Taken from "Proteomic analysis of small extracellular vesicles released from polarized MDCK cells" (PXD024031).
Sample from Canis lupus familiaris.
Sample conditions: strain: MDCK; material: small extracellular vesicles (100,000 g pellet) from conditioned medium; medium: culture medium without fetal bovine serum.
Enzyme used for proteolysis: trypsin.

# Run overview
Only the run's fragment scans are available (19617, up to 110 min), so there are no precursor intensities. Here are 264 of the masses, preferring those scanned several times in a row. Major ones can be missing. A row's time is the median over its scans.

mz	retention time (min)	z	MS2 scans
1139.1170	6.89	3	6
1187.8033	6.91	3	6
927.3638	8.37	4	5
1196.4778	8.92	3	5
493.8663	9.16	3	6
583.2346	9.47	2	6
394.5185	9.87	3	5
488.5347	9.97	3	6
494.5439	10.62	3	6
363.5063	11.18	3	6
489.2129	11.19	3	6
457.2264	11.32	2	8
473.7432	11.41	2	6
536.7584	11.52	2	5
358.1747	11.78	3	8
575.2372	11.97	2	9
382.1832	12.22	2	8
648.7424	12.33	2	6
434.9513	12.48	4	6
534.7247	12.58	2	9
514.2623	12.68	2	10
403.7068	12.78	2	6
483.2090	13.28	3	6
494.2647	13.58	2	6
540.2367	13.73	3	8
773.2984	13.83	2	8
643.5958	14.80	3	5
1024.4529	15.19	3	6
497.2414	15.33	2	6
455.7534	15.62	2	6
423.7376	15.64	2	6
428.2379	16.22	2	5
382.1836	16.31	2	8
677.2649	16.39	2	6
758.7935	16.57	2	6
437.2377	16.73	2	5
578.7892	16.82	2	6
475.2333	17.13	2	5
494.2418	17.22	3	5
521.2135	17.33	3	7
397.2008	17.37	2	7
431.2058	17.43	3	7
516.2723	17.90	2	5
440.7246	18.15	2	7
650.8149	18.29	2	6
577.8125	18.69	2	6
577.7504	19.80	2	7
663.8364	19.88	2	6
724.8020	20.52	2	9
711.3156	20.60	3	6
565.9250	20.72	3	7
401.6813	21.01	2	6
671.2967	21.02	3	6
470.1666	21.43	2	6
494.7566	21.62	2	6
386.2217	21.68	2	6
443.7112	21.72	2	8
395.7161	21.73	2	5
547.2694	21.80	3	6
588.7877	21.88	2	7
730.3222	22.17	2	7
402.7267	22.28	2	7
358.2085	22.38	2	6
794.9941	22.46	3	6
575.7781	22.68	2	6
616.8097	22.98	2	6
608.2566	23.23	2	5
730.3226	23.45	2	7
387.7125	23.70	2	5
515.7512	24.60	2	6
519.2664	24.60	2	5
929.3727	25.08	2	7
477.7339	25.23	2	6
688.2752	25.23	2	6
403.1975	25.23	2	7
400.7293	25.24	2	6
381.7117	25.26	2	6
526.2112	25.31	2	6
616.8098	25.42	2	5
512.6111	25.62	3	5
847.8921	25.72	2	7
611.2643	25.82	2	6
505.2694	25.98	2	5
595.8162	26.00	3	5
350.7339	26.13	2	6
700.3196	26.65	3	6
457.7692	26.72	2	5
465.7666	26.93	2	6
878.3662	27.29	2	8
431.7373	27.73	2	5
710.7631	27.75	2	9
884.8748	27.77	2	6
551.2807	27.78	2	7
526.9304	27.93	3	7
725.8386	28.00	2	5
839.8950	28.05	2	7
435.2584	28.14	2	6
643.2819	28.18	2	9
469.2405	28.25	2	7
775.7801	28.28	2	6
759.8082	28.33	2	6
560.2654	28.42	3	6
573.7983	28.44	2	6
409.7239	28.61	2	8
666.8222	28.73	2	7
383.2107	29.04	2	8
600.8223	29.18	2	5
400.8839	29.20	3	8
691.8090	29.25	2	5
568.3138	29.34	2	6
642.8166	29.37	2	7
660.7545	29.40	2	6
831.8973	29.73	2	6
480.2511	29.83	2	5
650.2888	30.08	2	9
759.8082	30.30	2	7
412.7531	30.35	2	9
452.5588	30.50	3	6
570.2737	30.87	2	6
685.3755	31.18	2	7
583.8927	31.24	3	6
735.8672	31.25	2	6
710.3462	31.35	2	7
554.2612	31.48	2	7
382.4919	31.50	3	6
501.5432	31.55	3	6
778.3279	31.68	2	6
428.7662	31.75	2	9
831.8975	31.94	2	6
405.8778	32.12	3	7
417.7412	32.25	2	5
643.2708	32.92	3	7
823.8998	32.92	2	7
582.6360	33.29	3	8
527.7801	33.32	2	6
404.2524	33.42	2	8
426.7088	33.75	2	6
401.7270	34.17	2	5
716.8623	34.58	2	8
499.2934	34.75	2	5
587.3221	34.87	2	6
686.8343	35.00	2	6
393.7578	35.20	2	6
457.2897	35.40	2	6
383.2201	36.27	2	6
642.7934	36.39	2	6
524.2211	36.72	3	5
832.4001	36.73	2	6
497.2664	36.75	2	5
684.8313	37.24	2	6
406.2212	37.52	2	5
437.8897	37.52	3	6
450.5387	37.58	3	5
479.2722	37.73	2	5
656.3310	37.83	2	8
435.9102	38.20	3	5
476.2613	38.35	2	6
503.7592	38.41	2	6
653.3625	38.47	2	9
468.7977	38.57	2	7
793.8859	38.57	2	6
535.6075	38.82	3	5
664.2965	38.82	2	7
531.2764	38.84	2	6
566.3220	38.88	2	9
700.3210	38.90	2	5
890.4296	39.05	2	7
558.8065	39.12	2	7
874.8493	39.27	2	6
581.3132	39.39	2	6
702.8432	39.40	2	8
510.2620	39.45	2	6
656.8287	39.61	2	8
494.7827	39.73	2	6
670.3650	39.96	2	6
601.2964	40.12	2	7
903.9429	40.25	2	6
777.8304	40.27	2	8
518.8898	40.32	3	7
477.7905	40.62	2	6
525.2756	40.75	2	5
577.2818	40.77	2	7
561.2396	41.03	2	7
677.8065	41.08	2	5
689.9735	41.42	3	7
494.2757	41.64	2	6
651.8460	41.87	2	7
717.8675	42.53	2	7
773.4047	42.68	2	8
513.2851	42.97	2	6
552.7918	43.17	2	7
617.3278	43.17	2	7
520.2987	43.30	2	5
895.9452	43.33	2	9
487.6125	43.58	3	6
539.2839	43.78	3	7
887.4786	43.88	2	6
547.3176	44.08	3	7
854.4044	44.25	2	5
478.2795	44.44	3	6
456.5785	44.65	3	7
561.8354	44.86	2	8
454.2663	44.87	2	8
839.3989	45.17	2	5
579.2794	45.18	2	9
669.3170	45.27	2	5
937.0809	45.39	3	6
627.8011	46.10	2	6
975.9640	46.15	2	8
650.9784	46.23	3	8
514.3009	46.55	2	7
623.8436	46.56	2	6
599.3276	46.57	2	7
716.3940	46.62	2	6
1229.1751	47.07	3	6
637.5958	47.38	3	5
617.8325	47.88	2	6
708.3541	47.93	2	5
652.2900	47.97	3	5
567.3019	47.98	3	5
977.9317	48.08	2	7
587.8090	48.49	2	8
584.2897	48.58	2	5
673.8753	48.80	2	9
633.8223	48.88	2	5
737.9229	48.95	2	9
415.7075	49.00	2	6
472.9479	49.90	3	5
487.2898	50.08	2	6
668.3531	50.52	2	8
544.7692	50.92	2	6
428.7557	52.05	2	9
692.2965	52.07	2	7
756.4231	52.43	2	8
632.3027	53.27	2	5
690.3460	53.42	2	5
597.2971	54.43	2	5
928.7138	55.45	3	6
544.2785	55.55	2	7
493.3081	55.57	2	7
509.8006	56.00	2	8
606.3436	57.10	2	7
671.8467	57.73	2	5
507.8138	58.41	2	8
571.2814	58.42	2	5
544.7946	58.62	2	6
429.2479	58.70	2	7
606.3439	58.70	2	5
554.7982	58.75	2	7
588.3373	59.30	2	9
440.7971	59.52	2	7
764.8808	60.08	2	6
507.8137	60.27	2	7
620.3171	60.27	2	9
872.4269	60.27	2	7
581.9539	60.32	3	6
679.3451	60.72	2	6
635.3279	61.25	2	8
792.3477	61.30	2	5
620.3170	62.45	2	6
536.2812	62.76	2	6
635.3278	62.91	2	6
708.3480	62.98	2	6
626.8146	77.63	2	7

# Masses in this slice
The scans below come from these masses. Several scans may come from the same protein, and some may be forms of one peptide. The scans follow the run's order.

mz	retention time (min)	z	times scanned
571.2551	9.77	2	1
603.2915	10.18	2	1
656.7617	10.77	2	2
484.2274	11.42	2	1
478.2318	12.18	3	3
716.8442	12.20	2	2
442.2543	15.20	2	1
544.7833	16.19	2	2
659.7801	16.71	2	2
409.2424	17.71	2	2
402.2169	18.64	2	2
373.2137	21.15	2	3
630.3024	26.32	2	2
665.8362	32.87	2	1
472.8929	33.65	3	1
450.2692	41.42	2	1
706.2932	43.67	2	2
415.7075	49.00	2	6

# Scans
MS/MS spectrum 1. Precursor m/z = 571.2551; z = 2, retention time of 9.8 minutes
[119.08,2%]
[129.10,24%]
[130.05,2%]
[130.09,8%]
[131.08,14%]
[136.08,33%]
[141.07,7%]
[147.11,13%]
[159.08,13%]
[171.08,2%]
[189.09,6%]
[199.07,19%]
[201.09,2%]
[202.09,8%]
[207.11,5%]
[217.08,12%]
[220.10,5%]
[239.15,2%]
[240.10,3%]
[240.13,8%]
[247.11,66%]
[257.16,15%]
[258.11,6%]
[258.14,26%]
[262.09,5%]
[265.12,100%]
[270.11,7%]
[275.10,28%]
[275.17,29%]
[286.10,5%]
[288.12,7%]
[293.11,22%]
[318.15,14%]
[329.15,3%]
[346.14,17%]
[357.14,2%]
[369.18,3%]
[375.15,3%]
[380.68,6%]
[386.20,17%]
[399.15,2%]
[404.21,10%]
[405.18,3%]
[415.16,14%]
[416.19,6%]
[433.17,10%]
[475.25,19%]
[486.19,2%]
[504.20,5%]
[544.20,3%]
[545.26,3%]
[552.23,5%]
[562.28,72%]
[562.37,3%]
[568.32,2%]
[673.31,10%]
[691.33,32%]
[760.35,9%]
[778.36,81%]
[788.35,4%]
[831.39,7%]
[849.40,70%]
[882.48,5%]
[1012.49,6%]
Proposed sequence: EYASESAEQK (near certain)
Protein: Monocarboxylate transporter 1 (A0A8C0NWZ3)
Fragment assignments: 129.10 -> y(1)-18, 130.09 -> y(1)-17, 131.08 -> int(AS-28), 136.08 -> immonium Y, 141.07 -> int(AS-18), 147.11 -> y(1), 159.08 -> int(AS), 189.09 -> int(SE-28), 199.07 -> int(SE-18), 201.09 -> int(AE), 217.08 -> int(SE), 240.10 -> int(EQ-18), 257.16 -> y(2)-18, 258.11 -> int(EQ), 258.14 -> y(2)-17, 265.12 -> a(2), 270.11 -> int(ASE-18), 275.10 -> b(2)-18, 275.17 -> y(2), 288.12 -> int(ASE), 293.11 -> b(2), 329.15 -> int(AEQ), 346.14 -> b(3)-18, 375.15 -> int(ASES), 380.68 -> y(7)-18^2, 386.20 -> y(3)-18, 404.21 -> y(3), 433.17 -> b(4)-18, 475.25 -> y(4), 562.28 -> y(5), 673.31 -> y(6)-18, 691.33 -> y(6), 760.35 -> y(7)-18, 778.36 -> y(7), 831.39 -> y(8)-18, 849.40 -> y(8)

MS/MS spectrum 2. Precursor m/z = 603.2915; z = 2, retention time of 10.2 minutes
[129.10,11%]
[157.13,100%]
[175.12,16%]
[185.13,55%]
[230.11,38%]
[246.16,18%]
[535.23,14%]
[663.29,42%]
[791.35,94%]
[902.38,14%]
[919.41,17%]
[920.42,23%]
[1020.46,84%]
Proposed sequence: AITQQQC(+57.02)EAR as its M+1 isotope (near certain)
Protein: Lysosomal alpha-glucosidase (A0A8C0M7Y5)
Fragment assignments: 157.13 -> a(2), 175.12 -> y(1), 185.13 -> b(2), 230.11 -> int(TQ), 246.16 -> y(2), 535.23 -> y(4), 663.29 -> y(5), 791.35 -> y(6), 902.38 -> y(7)-17, 919.41 -> y(7), 1020.46 -> y(8)

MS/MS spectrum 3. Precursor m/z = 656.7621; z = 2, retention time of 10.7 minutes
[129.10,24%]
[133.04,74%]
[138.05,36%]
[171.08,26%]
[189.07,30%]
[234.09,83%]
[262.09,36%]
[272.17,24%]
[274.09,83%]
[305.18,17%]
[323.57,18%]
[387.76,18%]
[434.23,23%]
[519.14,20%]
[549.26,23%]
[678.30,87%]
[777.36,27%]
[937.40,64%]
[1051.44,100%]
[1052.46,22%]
Proposed sequence: C(+57.02)TNC(+57.02)VEDESAK (near certain)
Protein: Claudin-4 (CLDN4, A0A8C0N7E5)
Fragment assignments: 129.10 -> y(1)-18, 133.04 -> a(1), 234.09 -> a(2), 262.09 -> b(2), 305.18 -> y(3), 434.23 -> y(4), 519.14 -> b(4)-17, 549.26 -> y(5), 678.30 -> y(6), 777.36 -> y(7), 937.40 -> y(8), 1051.44 -> y(9)

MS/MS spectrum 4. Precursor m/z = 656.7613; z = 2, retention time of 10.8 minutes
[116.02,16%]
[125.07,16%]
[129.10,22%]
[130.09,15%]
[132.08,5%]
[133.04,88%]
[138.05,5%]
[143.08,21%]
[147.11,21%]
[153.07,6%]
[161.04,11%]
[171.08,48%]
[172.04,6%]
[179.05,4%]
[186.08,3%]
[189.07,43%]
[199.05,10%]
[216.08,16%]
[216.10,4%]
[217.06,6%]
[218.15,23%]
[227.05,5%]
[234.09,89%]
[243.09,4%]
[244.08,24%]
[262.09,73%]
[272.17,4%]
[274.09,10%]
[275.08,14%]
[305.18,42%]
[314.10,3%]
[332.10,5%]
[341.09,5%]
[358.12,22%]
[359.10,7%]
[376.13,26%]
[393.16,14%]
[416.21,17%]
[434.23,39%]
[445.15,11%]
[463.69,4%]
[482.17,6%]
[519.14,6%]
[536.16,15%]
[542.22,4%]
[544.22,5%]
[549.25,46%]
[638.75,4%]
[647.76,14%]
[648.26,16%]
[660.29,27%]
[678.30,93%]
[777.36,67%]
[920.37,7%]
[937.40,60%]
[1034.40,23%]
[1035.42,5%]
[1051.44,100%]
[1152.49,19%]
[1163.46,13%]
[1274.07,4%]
The same precursor as scan 3 and at about the same time. Recurring here: scan 3's b(2), y(3), y(4), y(5), y(6), y(7), y(8) and y(9).
Proposed sequence: C(+57.02)TNC(+57.02)VEDESAK (near certain)
Protein: Claudin-4 (CLDN4, A0A8C0N7E5)
Fragment assignments: 129.10 -> y(1)-18, 130.09 -> y(1)-17, 133.04 -> a(1), 147.11 -> y(1), 216.10 -> int(TN), 218.15 -> y(2), 234.09 -> a(2), 244.08 -> b(2)-18, 262.09 -> b(2), 275.08 -> int(NC(+57.02)), 305.18 -> y(3), 358.12 -> b(3)-18, 359.10 -> b(3)-17, 376.13 -> b(3), 416.21 -> y(4)-18, 434.23 -> y(4), 519.14 -> b(4)-17, 536.16 -> b(4), 549.25 -> y(5), 647.76 -> precursor-18^2, 648.26 -> precursor-18^2 M+1, 660.29 -> y(6)-18, 678.30 -> y(6), 777.36 -> y(7), 920.37 -> y(8)-17, 937.40 -> y(8), 1034.40 -> y(9)-17, 1051.44 -> y(9), 1152.49 -> y(10)

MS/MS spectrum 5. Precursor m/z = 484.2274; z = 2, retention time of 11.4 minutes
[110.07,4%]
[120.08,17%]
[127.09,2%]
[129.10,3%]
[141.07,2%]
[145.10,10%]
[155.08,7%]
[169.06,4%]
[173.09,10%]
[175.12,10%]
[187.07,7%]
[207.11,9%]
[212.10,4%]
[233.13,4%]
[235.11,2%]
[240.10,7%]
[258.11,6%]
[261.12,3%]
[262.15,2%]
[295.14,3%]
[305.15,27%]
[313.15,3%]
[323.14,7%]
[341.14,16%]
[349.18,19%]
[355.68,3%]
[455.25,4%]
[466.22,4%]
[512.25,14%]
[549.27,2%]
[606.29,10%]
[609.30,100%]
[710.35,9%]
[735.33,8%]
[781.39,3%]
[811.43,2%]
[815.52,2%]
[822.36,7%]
Proposed sequence: EGATPYSSR (near certain)
Protein: Sodium- and chloride-dependent taurine transporter (SLC6A6, Q00589)
Fragment assignments: 145.10 -> int(AT-28), 155.08 -> int(AT-18), 169.06 -> b(2)-18, 173.09 -> int(AT), 175.12 -> y(1), 187.07 -> b(2), 233.13 -> int(PY-28), 240.10 -> b(3)-18, 258.11 -> b(3), 261.12 -> int(PY), 262.15 -> y(2), 305.15 -> y(5)^2, 341.14 -> b(4)-18, 349.18 -> y(3), 355.68 -> y(6)^2, 512.25 -> y(4), 609.30 -> y(5), 710.35 -> y(6), 781.39 -> y(7)

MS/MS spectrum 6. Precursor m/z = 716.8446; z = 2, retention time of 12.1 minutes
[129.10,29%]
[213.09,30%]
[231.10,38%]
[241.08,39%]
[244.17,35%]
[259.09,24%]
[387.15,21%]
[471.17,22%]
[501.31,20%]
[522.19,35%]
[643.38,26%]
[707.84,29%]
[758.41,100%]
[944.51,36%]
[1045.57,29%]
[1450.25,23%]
Proposed sequence: EEETSVDAAEKPK (near certain)
Protein: Monocarboxylate transporter 1 (A0A8C0NWZ3)
Fragment assignments: 129.10 -> y(1)-18, 231.10 -> a(2), 241.08 -> b(2)-18, 244.17 -> y(2), 259.09 -> b(2), 471.17 -> b(4)-18, 501.31 -> y(4), 643.38 -> y(6), 707.84 -> precursor-18^2, 758.41 -> y(7), 944.51 -> y(9)

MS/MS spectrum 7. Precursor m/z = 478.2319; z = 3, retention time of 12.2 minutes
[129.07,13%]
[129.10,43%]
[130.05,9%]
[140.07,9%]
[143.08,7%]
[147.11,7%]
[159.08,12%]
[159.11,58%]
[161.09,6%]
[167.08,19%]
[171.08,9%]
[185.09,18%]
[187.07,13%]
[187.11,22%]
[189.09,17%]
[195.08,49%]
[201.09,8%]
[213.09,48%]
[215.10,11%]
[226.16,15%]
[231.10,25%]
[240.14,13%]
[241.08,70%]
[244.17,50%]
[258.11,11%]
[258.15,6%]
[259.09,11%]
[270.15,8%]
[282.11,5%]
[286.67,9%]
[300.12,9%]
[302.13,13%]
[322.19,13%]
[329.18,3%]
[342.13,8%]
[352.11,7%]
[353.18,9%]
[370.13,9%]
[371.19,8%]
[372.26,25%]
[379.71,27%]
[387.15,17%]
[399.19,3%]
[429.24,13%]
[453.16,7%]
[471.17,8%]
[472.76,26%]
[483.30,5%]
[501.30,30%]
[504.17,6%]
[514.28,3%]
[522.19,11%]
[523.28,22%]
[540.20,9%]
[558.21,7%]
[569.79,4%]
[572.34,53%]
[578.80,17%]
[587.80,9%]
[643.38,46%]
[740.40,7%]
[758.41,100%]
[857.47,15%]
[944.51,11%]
Same neutral mass as scan 6, at another charge and at about the same time. The peaks in common include scan 6's b(2), y(2), y(4), y(6), y(7) and y(9).
Proposed sequence: EEETSVDAAEKPK (near certain)
Protein: Monocarboxylate transporter 1 (A0A8C0NWZ3)
Fragment assignments: 129.10 -> y(1)-18, 143.08 -> int(AA), 147.11 -> y(1), 159.08 -> int(DA-28), 159.11 -> int(SV-28), 161.09 -> int(TS-28), 171.08 -> int(TS-18), 187.07 -> int(DA), 187.11 -> int(SV), 189.09 -> int(TS), 201.09 -> int(AE), 215.10 -> int(VD), 226.16 -> y(2)-18, 231.10 -> a(2), 240.14 -> int(EK-18), 241.08 -> b(2)-18, 244.17 -> y(2), 258.11 -> int(DAA), 258.15 -> int(EK), 259.09 -> b(2), 286.67 -> y(5)^2, 302.13 -> int(SVD), 322.19 -> y(6)^2, 329.18 -> int(AEK), 370.13 -> b(3)-18, 371.19 -> y(7)-17^2, 372.26 -> y(3), 379.71 -> y(7)^2, 387.15 -> int(DAAE), 429.24 -> y(8)^2, 471.17 -> b(4)-18, 472.76 -> y(9)^2, 483.30 -> y(4)-18, 501.30 -> y(4), 514.28 -> y(10)-18^2, 523.28 -> y(10)^2, 558.21 -> b(5)-18, 572.34 -> y(5), 578.80 -> y(11)-18^2, 587.80 -> y(11)^2, 643.38 -> y(6), 740.40 -> y(7)-18, 758.41 -> y(7), 857.47 -> y(8), 944.51 -> y(9)

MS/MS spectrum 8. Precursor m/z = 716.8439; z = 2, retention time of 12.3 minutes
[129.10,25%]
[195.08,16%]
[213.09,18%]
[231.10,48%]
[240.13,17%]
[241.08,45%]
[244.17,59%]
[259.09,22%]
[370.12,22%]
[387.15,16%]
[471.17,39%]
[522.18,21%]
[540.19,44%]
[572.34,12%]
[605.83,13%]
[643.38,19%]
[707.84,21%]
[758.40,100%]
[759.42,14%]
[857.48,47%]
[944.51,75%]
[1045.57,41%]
The same neutral mass as scan 7, at another charge and at about the same time. Shared peaks include that scan's b(2), y(2), y(5), y(6), y(7), y(8) and y(9).
Proposed sequence: EEETSVDAAEKPK (near certain)
Protein: Monocarboxylate transporter 1 (A0A8C0NWZ3)
Fragment assignments: 129.10 -> y(1)-18, 231.10 -> a(2), 241.08 -> b(2)-18, 244.17 -> y(2), 259.09 -> b(2), 370.12 -> b(3)-18, 387.15 -> int(DAAE), 471.17 -> b(4)-18, 572.34 -> y(5), 643.38 -> y(6), 707.84 -> precursor-18^2, 758.40 -> y(7), 857.48 -> y(8), 944.51 -> y(9), 1045.57 -> y(10)

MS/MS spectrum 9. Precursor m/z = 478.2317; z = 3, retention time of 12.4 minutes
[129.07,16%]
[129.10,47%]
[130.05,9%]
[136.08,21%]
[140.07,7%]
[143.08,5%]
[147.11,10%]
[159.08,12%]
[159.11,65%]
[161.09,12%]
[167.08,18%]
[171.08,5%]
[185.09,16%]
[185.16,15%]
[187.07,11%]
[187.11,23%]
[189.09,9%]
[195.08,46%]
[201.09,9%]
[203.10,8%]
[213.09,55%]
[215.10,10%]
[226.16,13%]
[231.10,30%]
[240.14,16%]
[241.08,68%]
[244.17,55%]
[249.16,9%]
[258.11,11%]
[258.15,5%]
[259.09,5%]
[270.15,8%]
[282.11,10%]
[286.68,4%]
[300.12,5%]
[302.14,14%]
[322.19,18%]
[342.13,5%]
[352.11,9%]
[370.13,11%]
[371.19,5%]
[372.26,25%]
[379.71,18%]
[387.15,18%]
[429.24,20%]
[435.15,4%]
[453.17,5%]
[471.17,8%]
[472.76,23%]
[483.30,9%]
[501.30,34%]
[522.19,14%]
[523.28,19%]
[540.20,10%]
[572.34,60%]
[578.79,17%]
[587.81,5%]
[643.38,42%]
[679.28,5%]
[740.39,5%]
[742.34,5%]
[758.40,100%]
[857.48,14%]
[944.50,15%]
The same neutral mass as scan 8, at another charge and at about the same time. The peaks in common include that scan's b(2), y(2), y(5), y(6), y(7), y(8) and y(9).
Proposed sequence: EEETSVDAAEKPK (near certain)
Protein: Monocarboxylate transporter 1 (A0A8C0NWZ3)
Fragment assignments: 129.10 -> y(1)-18, 143.08 -> int(AA), 147.11 -> y(1), 159.08 -> int(DA-28), 159.11 -> int(SV-28), 161.09 -> int(TS-28), 171.08 -> int(TS-18), 187.07 -> int(DA), 187.11 -> int(SV), 189.09 -> int(TS), 201.09 -> int(AE), 215.10 -> int(VD), 226.16 -> y(2)-18, 231.10 -> a(2), 240.14 -> int(EK-18), 241.08 -> b(2)-18, 244.17 -> y(2), 258.11 -> int(DAA), 258.15 -> int(EK), 259.09 -> b(2), 286.68 -> y(5)^2, 302.14 -> int(SVD), 322.19 -> y(6)^2, 370.13 -> b(3)-18, 371.19 -> y(7)-17^2, 372.26 -> y(3), 379.71 -> y(7)^2, 387.15 -> int(DAAE), 429.24 -> y(8)^2, 471.17 -> b(4)-18, 472.76 -> y(9)^2, 483.30 -> y(4)-18, 501.30 -> y(4), 523.28 -> y(10)^2, 572.34 -> y(5), 578.79 -> y(11)-18^2, 587.81 -> y(11)^2, 643.38 -> y(6), 740.39 -> y(7)-18, 758.40 -> y(7), 857.48 -> y(8), 944.50 -> y(9)

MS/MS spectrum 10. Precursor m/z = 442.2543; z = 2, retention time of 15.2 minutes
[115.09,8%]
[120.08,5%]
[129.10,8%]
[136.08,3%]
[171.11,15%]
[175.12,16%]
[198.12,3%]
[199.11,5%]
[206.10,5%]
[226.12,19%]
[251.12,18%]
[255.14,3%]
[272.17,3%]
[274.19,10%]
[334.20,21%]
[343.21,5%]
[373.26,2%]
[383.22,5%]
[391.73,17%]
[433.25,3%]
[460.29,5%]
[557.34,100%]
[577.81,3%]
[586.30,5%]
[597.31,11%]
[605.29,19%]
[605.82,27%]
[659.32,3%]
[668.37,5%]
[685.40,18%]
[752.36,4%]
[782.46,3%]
Proposed sequence: TPQPSVVR (near certain)
Protein: Major vault protein (MVP, A0A8C0SNT7)
Fragment assignments: 171.11 -> a(2), 175.12 -> y(1), 198.12 -> int(PQ-28), 199.11 -> b(2), 226.12 -> int(PQ), 274.19 -> y(2), 334.20 -> y(6)-18^2, 343.21 -> y(6)^2, 373.26 -> y(3), 383.22 -> y(7)-17^2, 391.73 -> y(7)^2, 433.25 -> precursor-18^2, 460.29 -> y(4), 557.34 -> y(5), 668.37 -> y(6)-17, 685.40 -> y(6), 782.46 -> y(7)

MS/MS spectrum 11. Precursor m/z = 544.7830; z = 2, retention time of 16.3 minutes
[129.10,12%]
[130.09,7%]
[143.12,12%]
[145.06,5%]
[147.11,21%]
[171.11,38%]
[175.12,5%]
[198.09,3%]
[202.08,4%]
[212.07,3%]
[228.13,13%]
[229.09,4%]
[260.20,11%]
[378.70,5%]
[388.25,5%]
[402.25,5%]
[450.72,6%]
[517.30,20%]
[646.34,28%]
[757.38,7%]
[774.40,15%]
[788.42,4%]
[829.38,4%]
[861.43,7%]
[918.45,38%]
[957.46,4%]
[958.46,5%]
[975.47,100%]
Proposed sequence: LGGSQEEQIK (near certain)
Protein: Transaldolase (TALDO1, A0A8P0NYK0)
Fragment assignments: 129.10 -> y(1)-18, 130.09 -> y(1)-17, 143.12 -> a(2), 145.06 -> int(GS), 147.11 -> y(1), 171.11 -> b(2), 202.08 -> int(GGS), 228.13 -> b(3), 260.20 -> y(2), 378.70 -> y(6)-18^2, 388.25 -> y(3), 450.72 -> y(8)-18^2, 517.30 -> y(4), 646.34 -> y(5), 757.38 -> y(6)-17, 774.40 -> y(6), 829.38 -> b(8), 861.43 -> y(7), 918.45 -> y(8), 957.46 -> y(9)-18, 975.47 -> y(9)

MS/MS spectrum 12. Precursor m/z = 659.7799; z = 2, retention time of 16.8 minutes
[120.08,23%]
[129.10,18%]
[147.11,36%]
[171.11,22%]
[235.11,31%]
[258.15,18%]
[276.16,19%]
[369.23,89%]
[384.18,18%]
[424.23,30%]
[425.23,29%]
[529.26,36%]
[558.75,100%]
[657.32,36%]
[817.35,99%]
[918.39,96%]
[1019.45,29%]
Proposed sequence: DSPTTC(+57.02)GAC(+57.02)PPR (near certain)
Protein: TNFR-Cys domain-containing protein (A0A8C0TSZ0)
Fragment assignments: 369.23 -> y(3), 529.26 -> y(4), 558.75 -> y(10)^2, 657.32 -> y(6), 817.35 -> y(7), 918.39 -> y(8), 1019.45 -> y(9)

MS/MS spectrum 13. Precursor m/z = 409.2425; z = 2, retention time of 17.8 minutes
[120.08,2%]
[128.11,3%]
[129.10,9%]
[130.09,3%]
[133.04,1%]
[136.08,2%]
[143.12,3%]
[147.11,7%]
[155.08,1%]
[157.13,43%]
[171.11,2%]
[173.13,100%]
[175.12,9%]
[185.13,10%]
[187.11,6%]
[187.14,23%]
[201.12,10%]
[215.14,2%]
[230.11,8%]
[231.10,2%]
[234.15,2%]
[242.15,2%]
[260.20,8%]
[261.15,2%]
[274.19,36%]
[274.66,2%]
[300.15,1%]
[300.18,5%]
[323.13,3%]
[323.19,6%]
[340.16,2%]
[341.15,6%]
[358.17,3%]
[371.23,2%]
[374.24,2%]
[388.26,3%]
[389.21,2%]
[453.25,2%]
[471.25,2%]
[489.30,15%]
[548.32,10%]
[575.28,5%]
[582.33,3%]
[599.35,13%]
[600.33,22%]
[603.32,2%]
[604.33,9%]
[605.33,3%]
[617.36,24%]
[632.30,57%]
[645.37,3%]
Proposed sequence: SLQTQLK (very likely)
Protein: Angiopoietin like 4 (ANGPTL4, A0A8C0NFB0)
Fragment assignments: 129.10 -> y(1)-18, 130.09 -> y(1)-17, 147.11 -> y(1), 173.13 -> a(2), 201.12 -> b(2), 230.11 -> int(QT), 260.20 -> y(2), 300.18 -> y(5)-18^2, 340.16 -> int(QTQ-18), 358.17 -> int(QTQ), 371.23 -> y(3)-17, 388.26 -> y(3), 471.25 -> int(LQTQ), 489.30 -> y(4), 599.35 -> y(5)-18, 600.33 -> y(5)-17, 617.36 -> y(5)
Apparently also in the isolation window: ALGGEDVR, 2+, precursor 408.71. Ions: 175.12 -> y(1), 185.13 -> b(2), 242.15 -> b(3), 274.19 -> y(2), 389.21 -> y(3), 575.28 -> y(5), 632.30 -> y(6)

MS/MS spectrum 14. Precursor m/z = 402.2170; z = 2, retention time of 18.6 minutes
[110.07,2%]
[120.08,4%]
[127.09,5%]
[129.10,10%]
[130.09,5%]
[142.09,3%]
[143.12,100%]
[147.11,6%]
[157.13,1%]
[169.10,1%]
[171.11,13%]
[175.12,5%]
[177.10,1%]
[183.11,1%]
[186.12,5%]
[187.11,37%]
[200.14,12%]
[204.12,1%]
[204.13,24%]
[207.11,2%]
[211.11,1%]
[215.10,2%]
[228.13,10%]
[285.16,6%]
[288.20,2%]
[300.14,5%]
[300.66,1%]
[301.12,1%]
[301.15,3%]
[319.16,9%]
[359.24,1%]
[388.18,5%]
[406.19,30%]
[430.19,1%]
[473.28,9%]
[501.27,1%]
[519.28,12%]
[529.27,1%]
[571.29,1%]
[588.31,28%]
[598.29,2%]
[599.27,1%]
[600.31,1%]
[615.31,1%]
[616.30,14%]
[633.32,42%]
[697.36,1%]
Proposed sequence: GINLSDGK (near certain)
Protein: Fibrillar collagen NC1 domain-containing protein (A0A8C0P7S8)
Fragment assignments: 129.10 -> y(1)-18, 130.09 -> y(1)-17, 143.12 -> a(2), 147.11 -> y(1), 171.11 -> b(2), 186.12 -> y(2)-18, 187.11 -> y(2)-17, 200.14 -> int(IN-28), 204.13 -> y(2), 228.13 -> int(IN), 285.16 -> b(3), 301.15 -> y(3)-18, 319.16 -> y(3), 388.18 -> y(4)-18, 406.19 -> y(4), 430.19 -> int(NLSD), 501.27 -> y(5)-18, 519.28 -> y(5), 615.31 -> y(6)-18, 616.30 -> y(6)-17, 633.32 -> y(6)

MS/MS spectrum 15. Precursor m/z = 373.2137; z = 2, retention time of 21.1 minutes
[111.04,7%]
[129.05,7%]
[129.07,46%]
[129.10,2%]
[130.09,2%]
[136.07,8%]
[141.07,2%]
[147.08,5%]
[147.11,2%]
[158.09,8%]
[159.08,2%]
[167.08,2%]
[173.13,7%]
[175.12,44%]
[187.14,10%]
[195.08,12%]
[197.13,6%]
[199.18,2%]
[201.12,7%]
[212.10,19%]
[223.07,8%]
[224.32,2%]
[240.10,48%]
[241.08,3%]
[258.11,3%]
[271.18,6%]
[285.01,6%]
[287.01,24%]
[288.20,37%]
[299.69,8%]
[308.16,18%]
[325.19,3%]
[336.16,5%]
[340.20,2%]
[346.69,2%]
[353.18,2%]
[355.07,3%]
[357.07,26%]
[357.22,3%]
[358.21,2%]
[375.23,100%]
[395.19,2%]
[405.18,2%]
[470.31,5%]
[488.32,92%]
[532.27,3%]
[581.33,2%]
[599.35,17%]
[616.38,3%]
Proposed sequence: AGELSLR (near certain)
Protein: STIL centriolar assembly protein (STIL, A0A8I3P096)
Fragment assignments: 129.07 -> b(2), 158.09 -> y(1)-17, 173.13 -> int(LS-28), 175.12 -> y(1), 201.12 -> int(LS), 240.10 -> b(3)-18, 258.11 -> b(3), 271.18 -> y(2)-17, 288.20 -> y(2), 353.18 -> b(4)-18, 357.22 -> y(3)-18, 358.21 -> y(3)-17, 375.23 -> y(3), 470.31 -> y(4)-18, 488.32 -> y(4), 599.35 -> y(5)-18

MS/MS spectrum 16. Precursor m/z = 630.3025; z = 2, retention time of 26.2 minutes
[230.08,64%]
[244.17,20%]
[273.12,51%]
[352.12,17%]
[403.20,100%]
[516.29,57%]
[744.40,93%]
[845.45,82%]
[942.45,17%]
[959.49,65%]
Proposed sequence: GGDANTDLIGGNR (near certain)
Protein: Monocarboxylate transporter 1 (A0A8C0NWZ3)
Fragment assignments: 230.08 -> b(3), 403.20 -> y(4), 516.29 -> y(5), 744.40 -> y(7), 845.45 -> y(8), 942.45 -> y(9)-17, 959.49 -> y(9)

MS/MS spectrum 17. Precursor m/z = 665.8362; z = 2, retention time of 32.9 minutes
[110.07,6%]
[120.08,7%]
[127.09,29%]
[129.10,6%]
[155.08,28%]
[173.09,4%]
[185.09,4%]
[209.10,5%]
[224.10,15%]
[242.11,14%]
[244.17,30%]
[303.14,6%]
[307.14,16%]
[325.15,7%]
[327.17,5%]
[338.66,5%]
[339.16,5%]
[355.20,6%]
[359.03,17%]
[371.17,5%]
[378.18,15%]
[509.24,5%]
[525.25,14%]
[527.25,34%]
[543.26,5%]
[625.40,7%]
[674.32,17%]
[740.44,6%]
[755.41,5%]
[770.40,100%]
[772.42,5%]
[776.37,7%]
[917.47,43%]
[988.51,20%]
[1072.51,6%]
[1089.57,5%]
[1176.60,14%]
Proposed sequence: GPSTAFPSAAAEPK (very likely)
Protein: Tyrosine-protein kinase (SRC, A0A8C0PMW3)
Fragment assignments: 120.08 -> immonium F, 127.09 -> a(2), 129.10 -> y(1)-18, 155.08 -> b(2), 173.09 -> int(TA), 185.09 -> int(PS), 224.10 -> b(3)-18, 242.11 -> b(3), 244.17 -> y(2), 325.15 -> b(4)-18, 327.17 -> int(PSAA), 355.20 -> y(3)-18, 527.25 -> int(PSAAAE), 543.26 -> b(6)-18, 770.40 -> y(8), 917.47 -> y(9), 988.51 -> y(10), 1089.57 -> y(11), 1176.60 -> y(12)

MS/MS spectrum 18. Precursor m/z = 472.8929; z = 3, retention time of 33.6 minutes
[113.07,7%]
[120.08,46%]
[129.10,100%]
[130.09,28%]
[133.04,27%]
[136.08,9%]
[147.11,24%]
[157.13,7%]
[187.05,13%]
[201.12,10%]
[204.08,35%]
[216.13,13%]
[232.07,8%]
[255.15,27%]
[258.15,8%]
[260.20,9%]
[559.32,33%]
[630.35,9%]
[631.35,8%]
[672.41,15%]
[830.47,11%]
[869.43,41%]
Proposed sequence: no confident match

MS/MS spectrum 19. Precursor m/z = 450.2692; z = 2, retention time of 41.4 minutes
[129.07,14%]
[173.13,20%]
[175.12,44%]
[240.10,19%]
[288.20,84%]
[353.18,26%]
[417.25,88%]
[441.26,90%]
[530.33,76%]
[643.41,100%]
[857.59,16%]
Proposed sequence: QQLLELR (near certain)
Protein: TNFR-Cys domain-containing protein (A0A8C0TSZ0)
Fragment assignments: 175.12 -> y(1), 240.10 -> b(2)-17, 288.20 -> y(2), 353.18 -> b(3)-17, 417.25 -> y(3), 441.26 -> precursor-18^2, 530.33 -> y(4), 643.41 -> y(5)

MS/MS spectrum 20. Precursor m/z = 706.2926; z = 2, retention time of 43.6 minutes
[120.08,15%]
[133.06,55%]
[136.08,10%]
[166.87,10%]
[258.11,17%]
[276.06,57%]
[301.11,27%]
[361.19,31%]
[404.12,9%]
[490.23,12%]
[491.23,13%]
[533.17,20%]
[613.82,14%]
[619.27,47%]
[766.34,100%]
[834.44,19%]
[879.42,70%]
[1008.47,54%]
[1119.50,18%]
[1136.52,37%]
Proposed sequence: DC(+57.02)QELFEEGER (near certain)
Protein: Angiopoietin like 4 (ANGPTL4, A0A8C0NFB0)
Fragment assignments: 120.08 -> immonium F, 258.11 -> int(QE), 276.06 -> b(2), 361.19 -> y(3), 404.12 -> b(3), 490.23 -> y(4), 533.17 -> b(4), 619.27 -> y(5), 766.34 -> y(6), 879.42 -> y(7), 1008.47 -> y(8), 1119.50 -> y(9)-17, 1136.52 -> y(9)

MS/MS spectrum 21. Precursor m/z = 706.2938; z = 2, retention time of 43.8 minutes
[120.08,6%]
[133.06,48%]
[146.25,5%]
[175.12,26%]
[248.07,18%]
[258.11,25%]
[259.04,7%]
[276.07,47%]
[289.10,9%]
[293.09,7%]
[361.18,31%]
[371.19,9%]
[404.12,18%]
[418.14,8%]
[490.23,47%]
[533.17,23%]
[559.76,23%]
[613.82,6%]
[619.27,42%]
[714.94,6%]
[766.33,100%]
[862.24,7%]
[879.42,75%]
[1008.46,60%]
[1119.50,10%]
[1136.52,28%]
Same precursor as scan 20 and at about the same time. The peaks in common include scan 20's b(4), y(3), y(4), y(5), y(6), y(7), y(8) and y(9).
Proposed sequence: DC(+57.02)QELFEEGER (near certain)
Protein: Angiopoietin like 4 (ANGPTL4, A0A8C0NFB0)
Fragment assignments: 120.08 -> immonium F, 175.12 -> y(1), 248.07 -> a(2), 258.11 -> int(QE), 276.07 -> b(2), 289.10 -> int(C(+57.02)Q), 361.18 -> y(3), 371.19 -> int(QEL), 404.12 -> b(3), 418.14 -> int(C(+57.02)QE), 490.23 -> y(4), 533.17 -> b(4), 559.76 -> y(9)-18^2, 619.27 -> y(5), 766.33 -> y(6), 879.42 -> y(7), 1008.46 -> y(8), 1119.50 -> y(9)-17, 1136.52 -> y(9)

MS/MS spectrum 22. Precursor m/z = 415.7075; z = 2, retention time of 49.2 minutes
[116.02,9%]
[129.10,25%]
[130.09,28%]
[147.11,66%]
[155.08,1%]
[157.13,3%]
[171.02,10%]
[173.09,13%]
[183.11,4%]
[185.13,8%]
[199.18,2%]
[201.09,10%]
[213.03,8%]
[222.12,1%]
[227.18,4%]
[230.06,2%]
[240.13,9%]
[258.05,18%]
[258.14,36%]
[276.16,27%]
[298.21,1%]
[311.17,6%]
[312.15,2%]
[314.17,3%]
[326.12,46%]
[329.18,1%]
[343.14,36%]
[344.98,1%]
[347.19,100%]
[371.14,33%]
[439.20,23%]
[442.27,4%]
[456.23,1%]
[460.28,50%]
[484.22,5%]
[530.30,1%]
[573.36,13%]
Proposed sequence: (-17.03)-QQMLEAK (long shot); or (-17.03)-QQMELAK (long shot)
Fragment assignments, taking the likeliest candidate: 129.10 -> y(1)-18, 130.09 -> y(1)-17, 147.11 -> y(1), 173.09 -> int(EA-28), 201.09 -> int(EA), 314.17 -> int(LEA), 329.18 -> y(3)-18, 343.14 -> a(3), 347.19 -> y(3), 371.14 -> b(3), 442.27 -> y(4)-18, 456.23 -> a(4), 460.28 -> y(4), 484.22 -> b(4)

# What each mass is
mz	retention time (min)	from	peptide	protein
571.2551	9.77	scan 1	EYASESAEQK	Monocarboxylate transporter 1 (A0A8C0NWZ3)
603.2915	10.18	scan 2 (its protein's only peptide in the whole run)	AITQQQC(+57.02)EAR as its M+1 isotope	Lysosomal alpha-glucosidase (A0A8C0M7Y5) (rests on one peptide)
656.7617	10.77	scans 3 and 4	C(+57.02)TNC(+57.02)VEDESAK	CLDN4
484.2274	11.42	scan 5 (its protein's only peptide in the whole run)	EGATPYSSR	SLC6A6 (rests on one peptide)
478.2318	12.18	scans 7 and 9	EEETSVDAAEKPK	Monocarboxylate transporter 1 (A0A8C0NWZ3)
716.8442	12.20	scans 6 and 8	EEETSVDAAEKPK	Monocarboxylate transporter 1 (A0A8C0NWZ3)
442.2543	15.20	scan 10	TPQPSVVR	MVP
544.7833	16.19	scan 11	LGGSQEEQIK	TALDO1
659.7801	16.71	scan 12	DSPTTC(+57.02)GAC(+57.02)PPR	TNFR-Cys domain-containing protein (A0A8C0TSZ0)
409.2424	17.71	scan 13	SLQTQLK	ANGPTL4
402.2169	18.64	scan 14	GINLSDGK	Fibrillar collagen NC1 domain-containing protein (A0A8C0P7S8)
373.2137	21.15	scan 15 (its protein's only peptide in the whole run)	AGELSLR	STIL (rests on one peptide)
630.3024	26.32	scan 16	GGDANTDLIGGNR	Monocarboxylate transporter 1 (A0A8C0NWZ3)
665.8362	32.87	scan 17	GPSTAFPSAAAEPK	SRC
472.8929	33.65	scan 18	unassigned	-
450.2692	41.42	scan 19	QQLLELR	TNFR-Cys domain-containing protein (A0A8C0TSZ0)
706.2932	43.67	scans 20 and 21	DC(+57.02)QELFEEGER	ANGPTL4
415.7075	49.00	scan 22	(-17.03)-QQMLEAK (only a guess)	-

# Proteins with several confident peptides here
- Scans 1, 6, 7, 8, 9 and 16: 3 peptides of Monocarboxylate transporter 1 (A0A8C0NWZ3). These scans cover residues 225-237 and 463-485 of its 498 residues.
- Scans 12 and 19: 2 peptides of TNFR-Cys domain-containing protein (A0A8C0TSZ0). These scans cover residues 67-78 and 265-271 of its 305 residues.
- Scans 13, 20 and 21: 2 peptides of Angiopoietin like 4 (ANGPTL4, A0A8C0NFB0). These scans cover residues 109-115 and 192-202 of its 411 residues.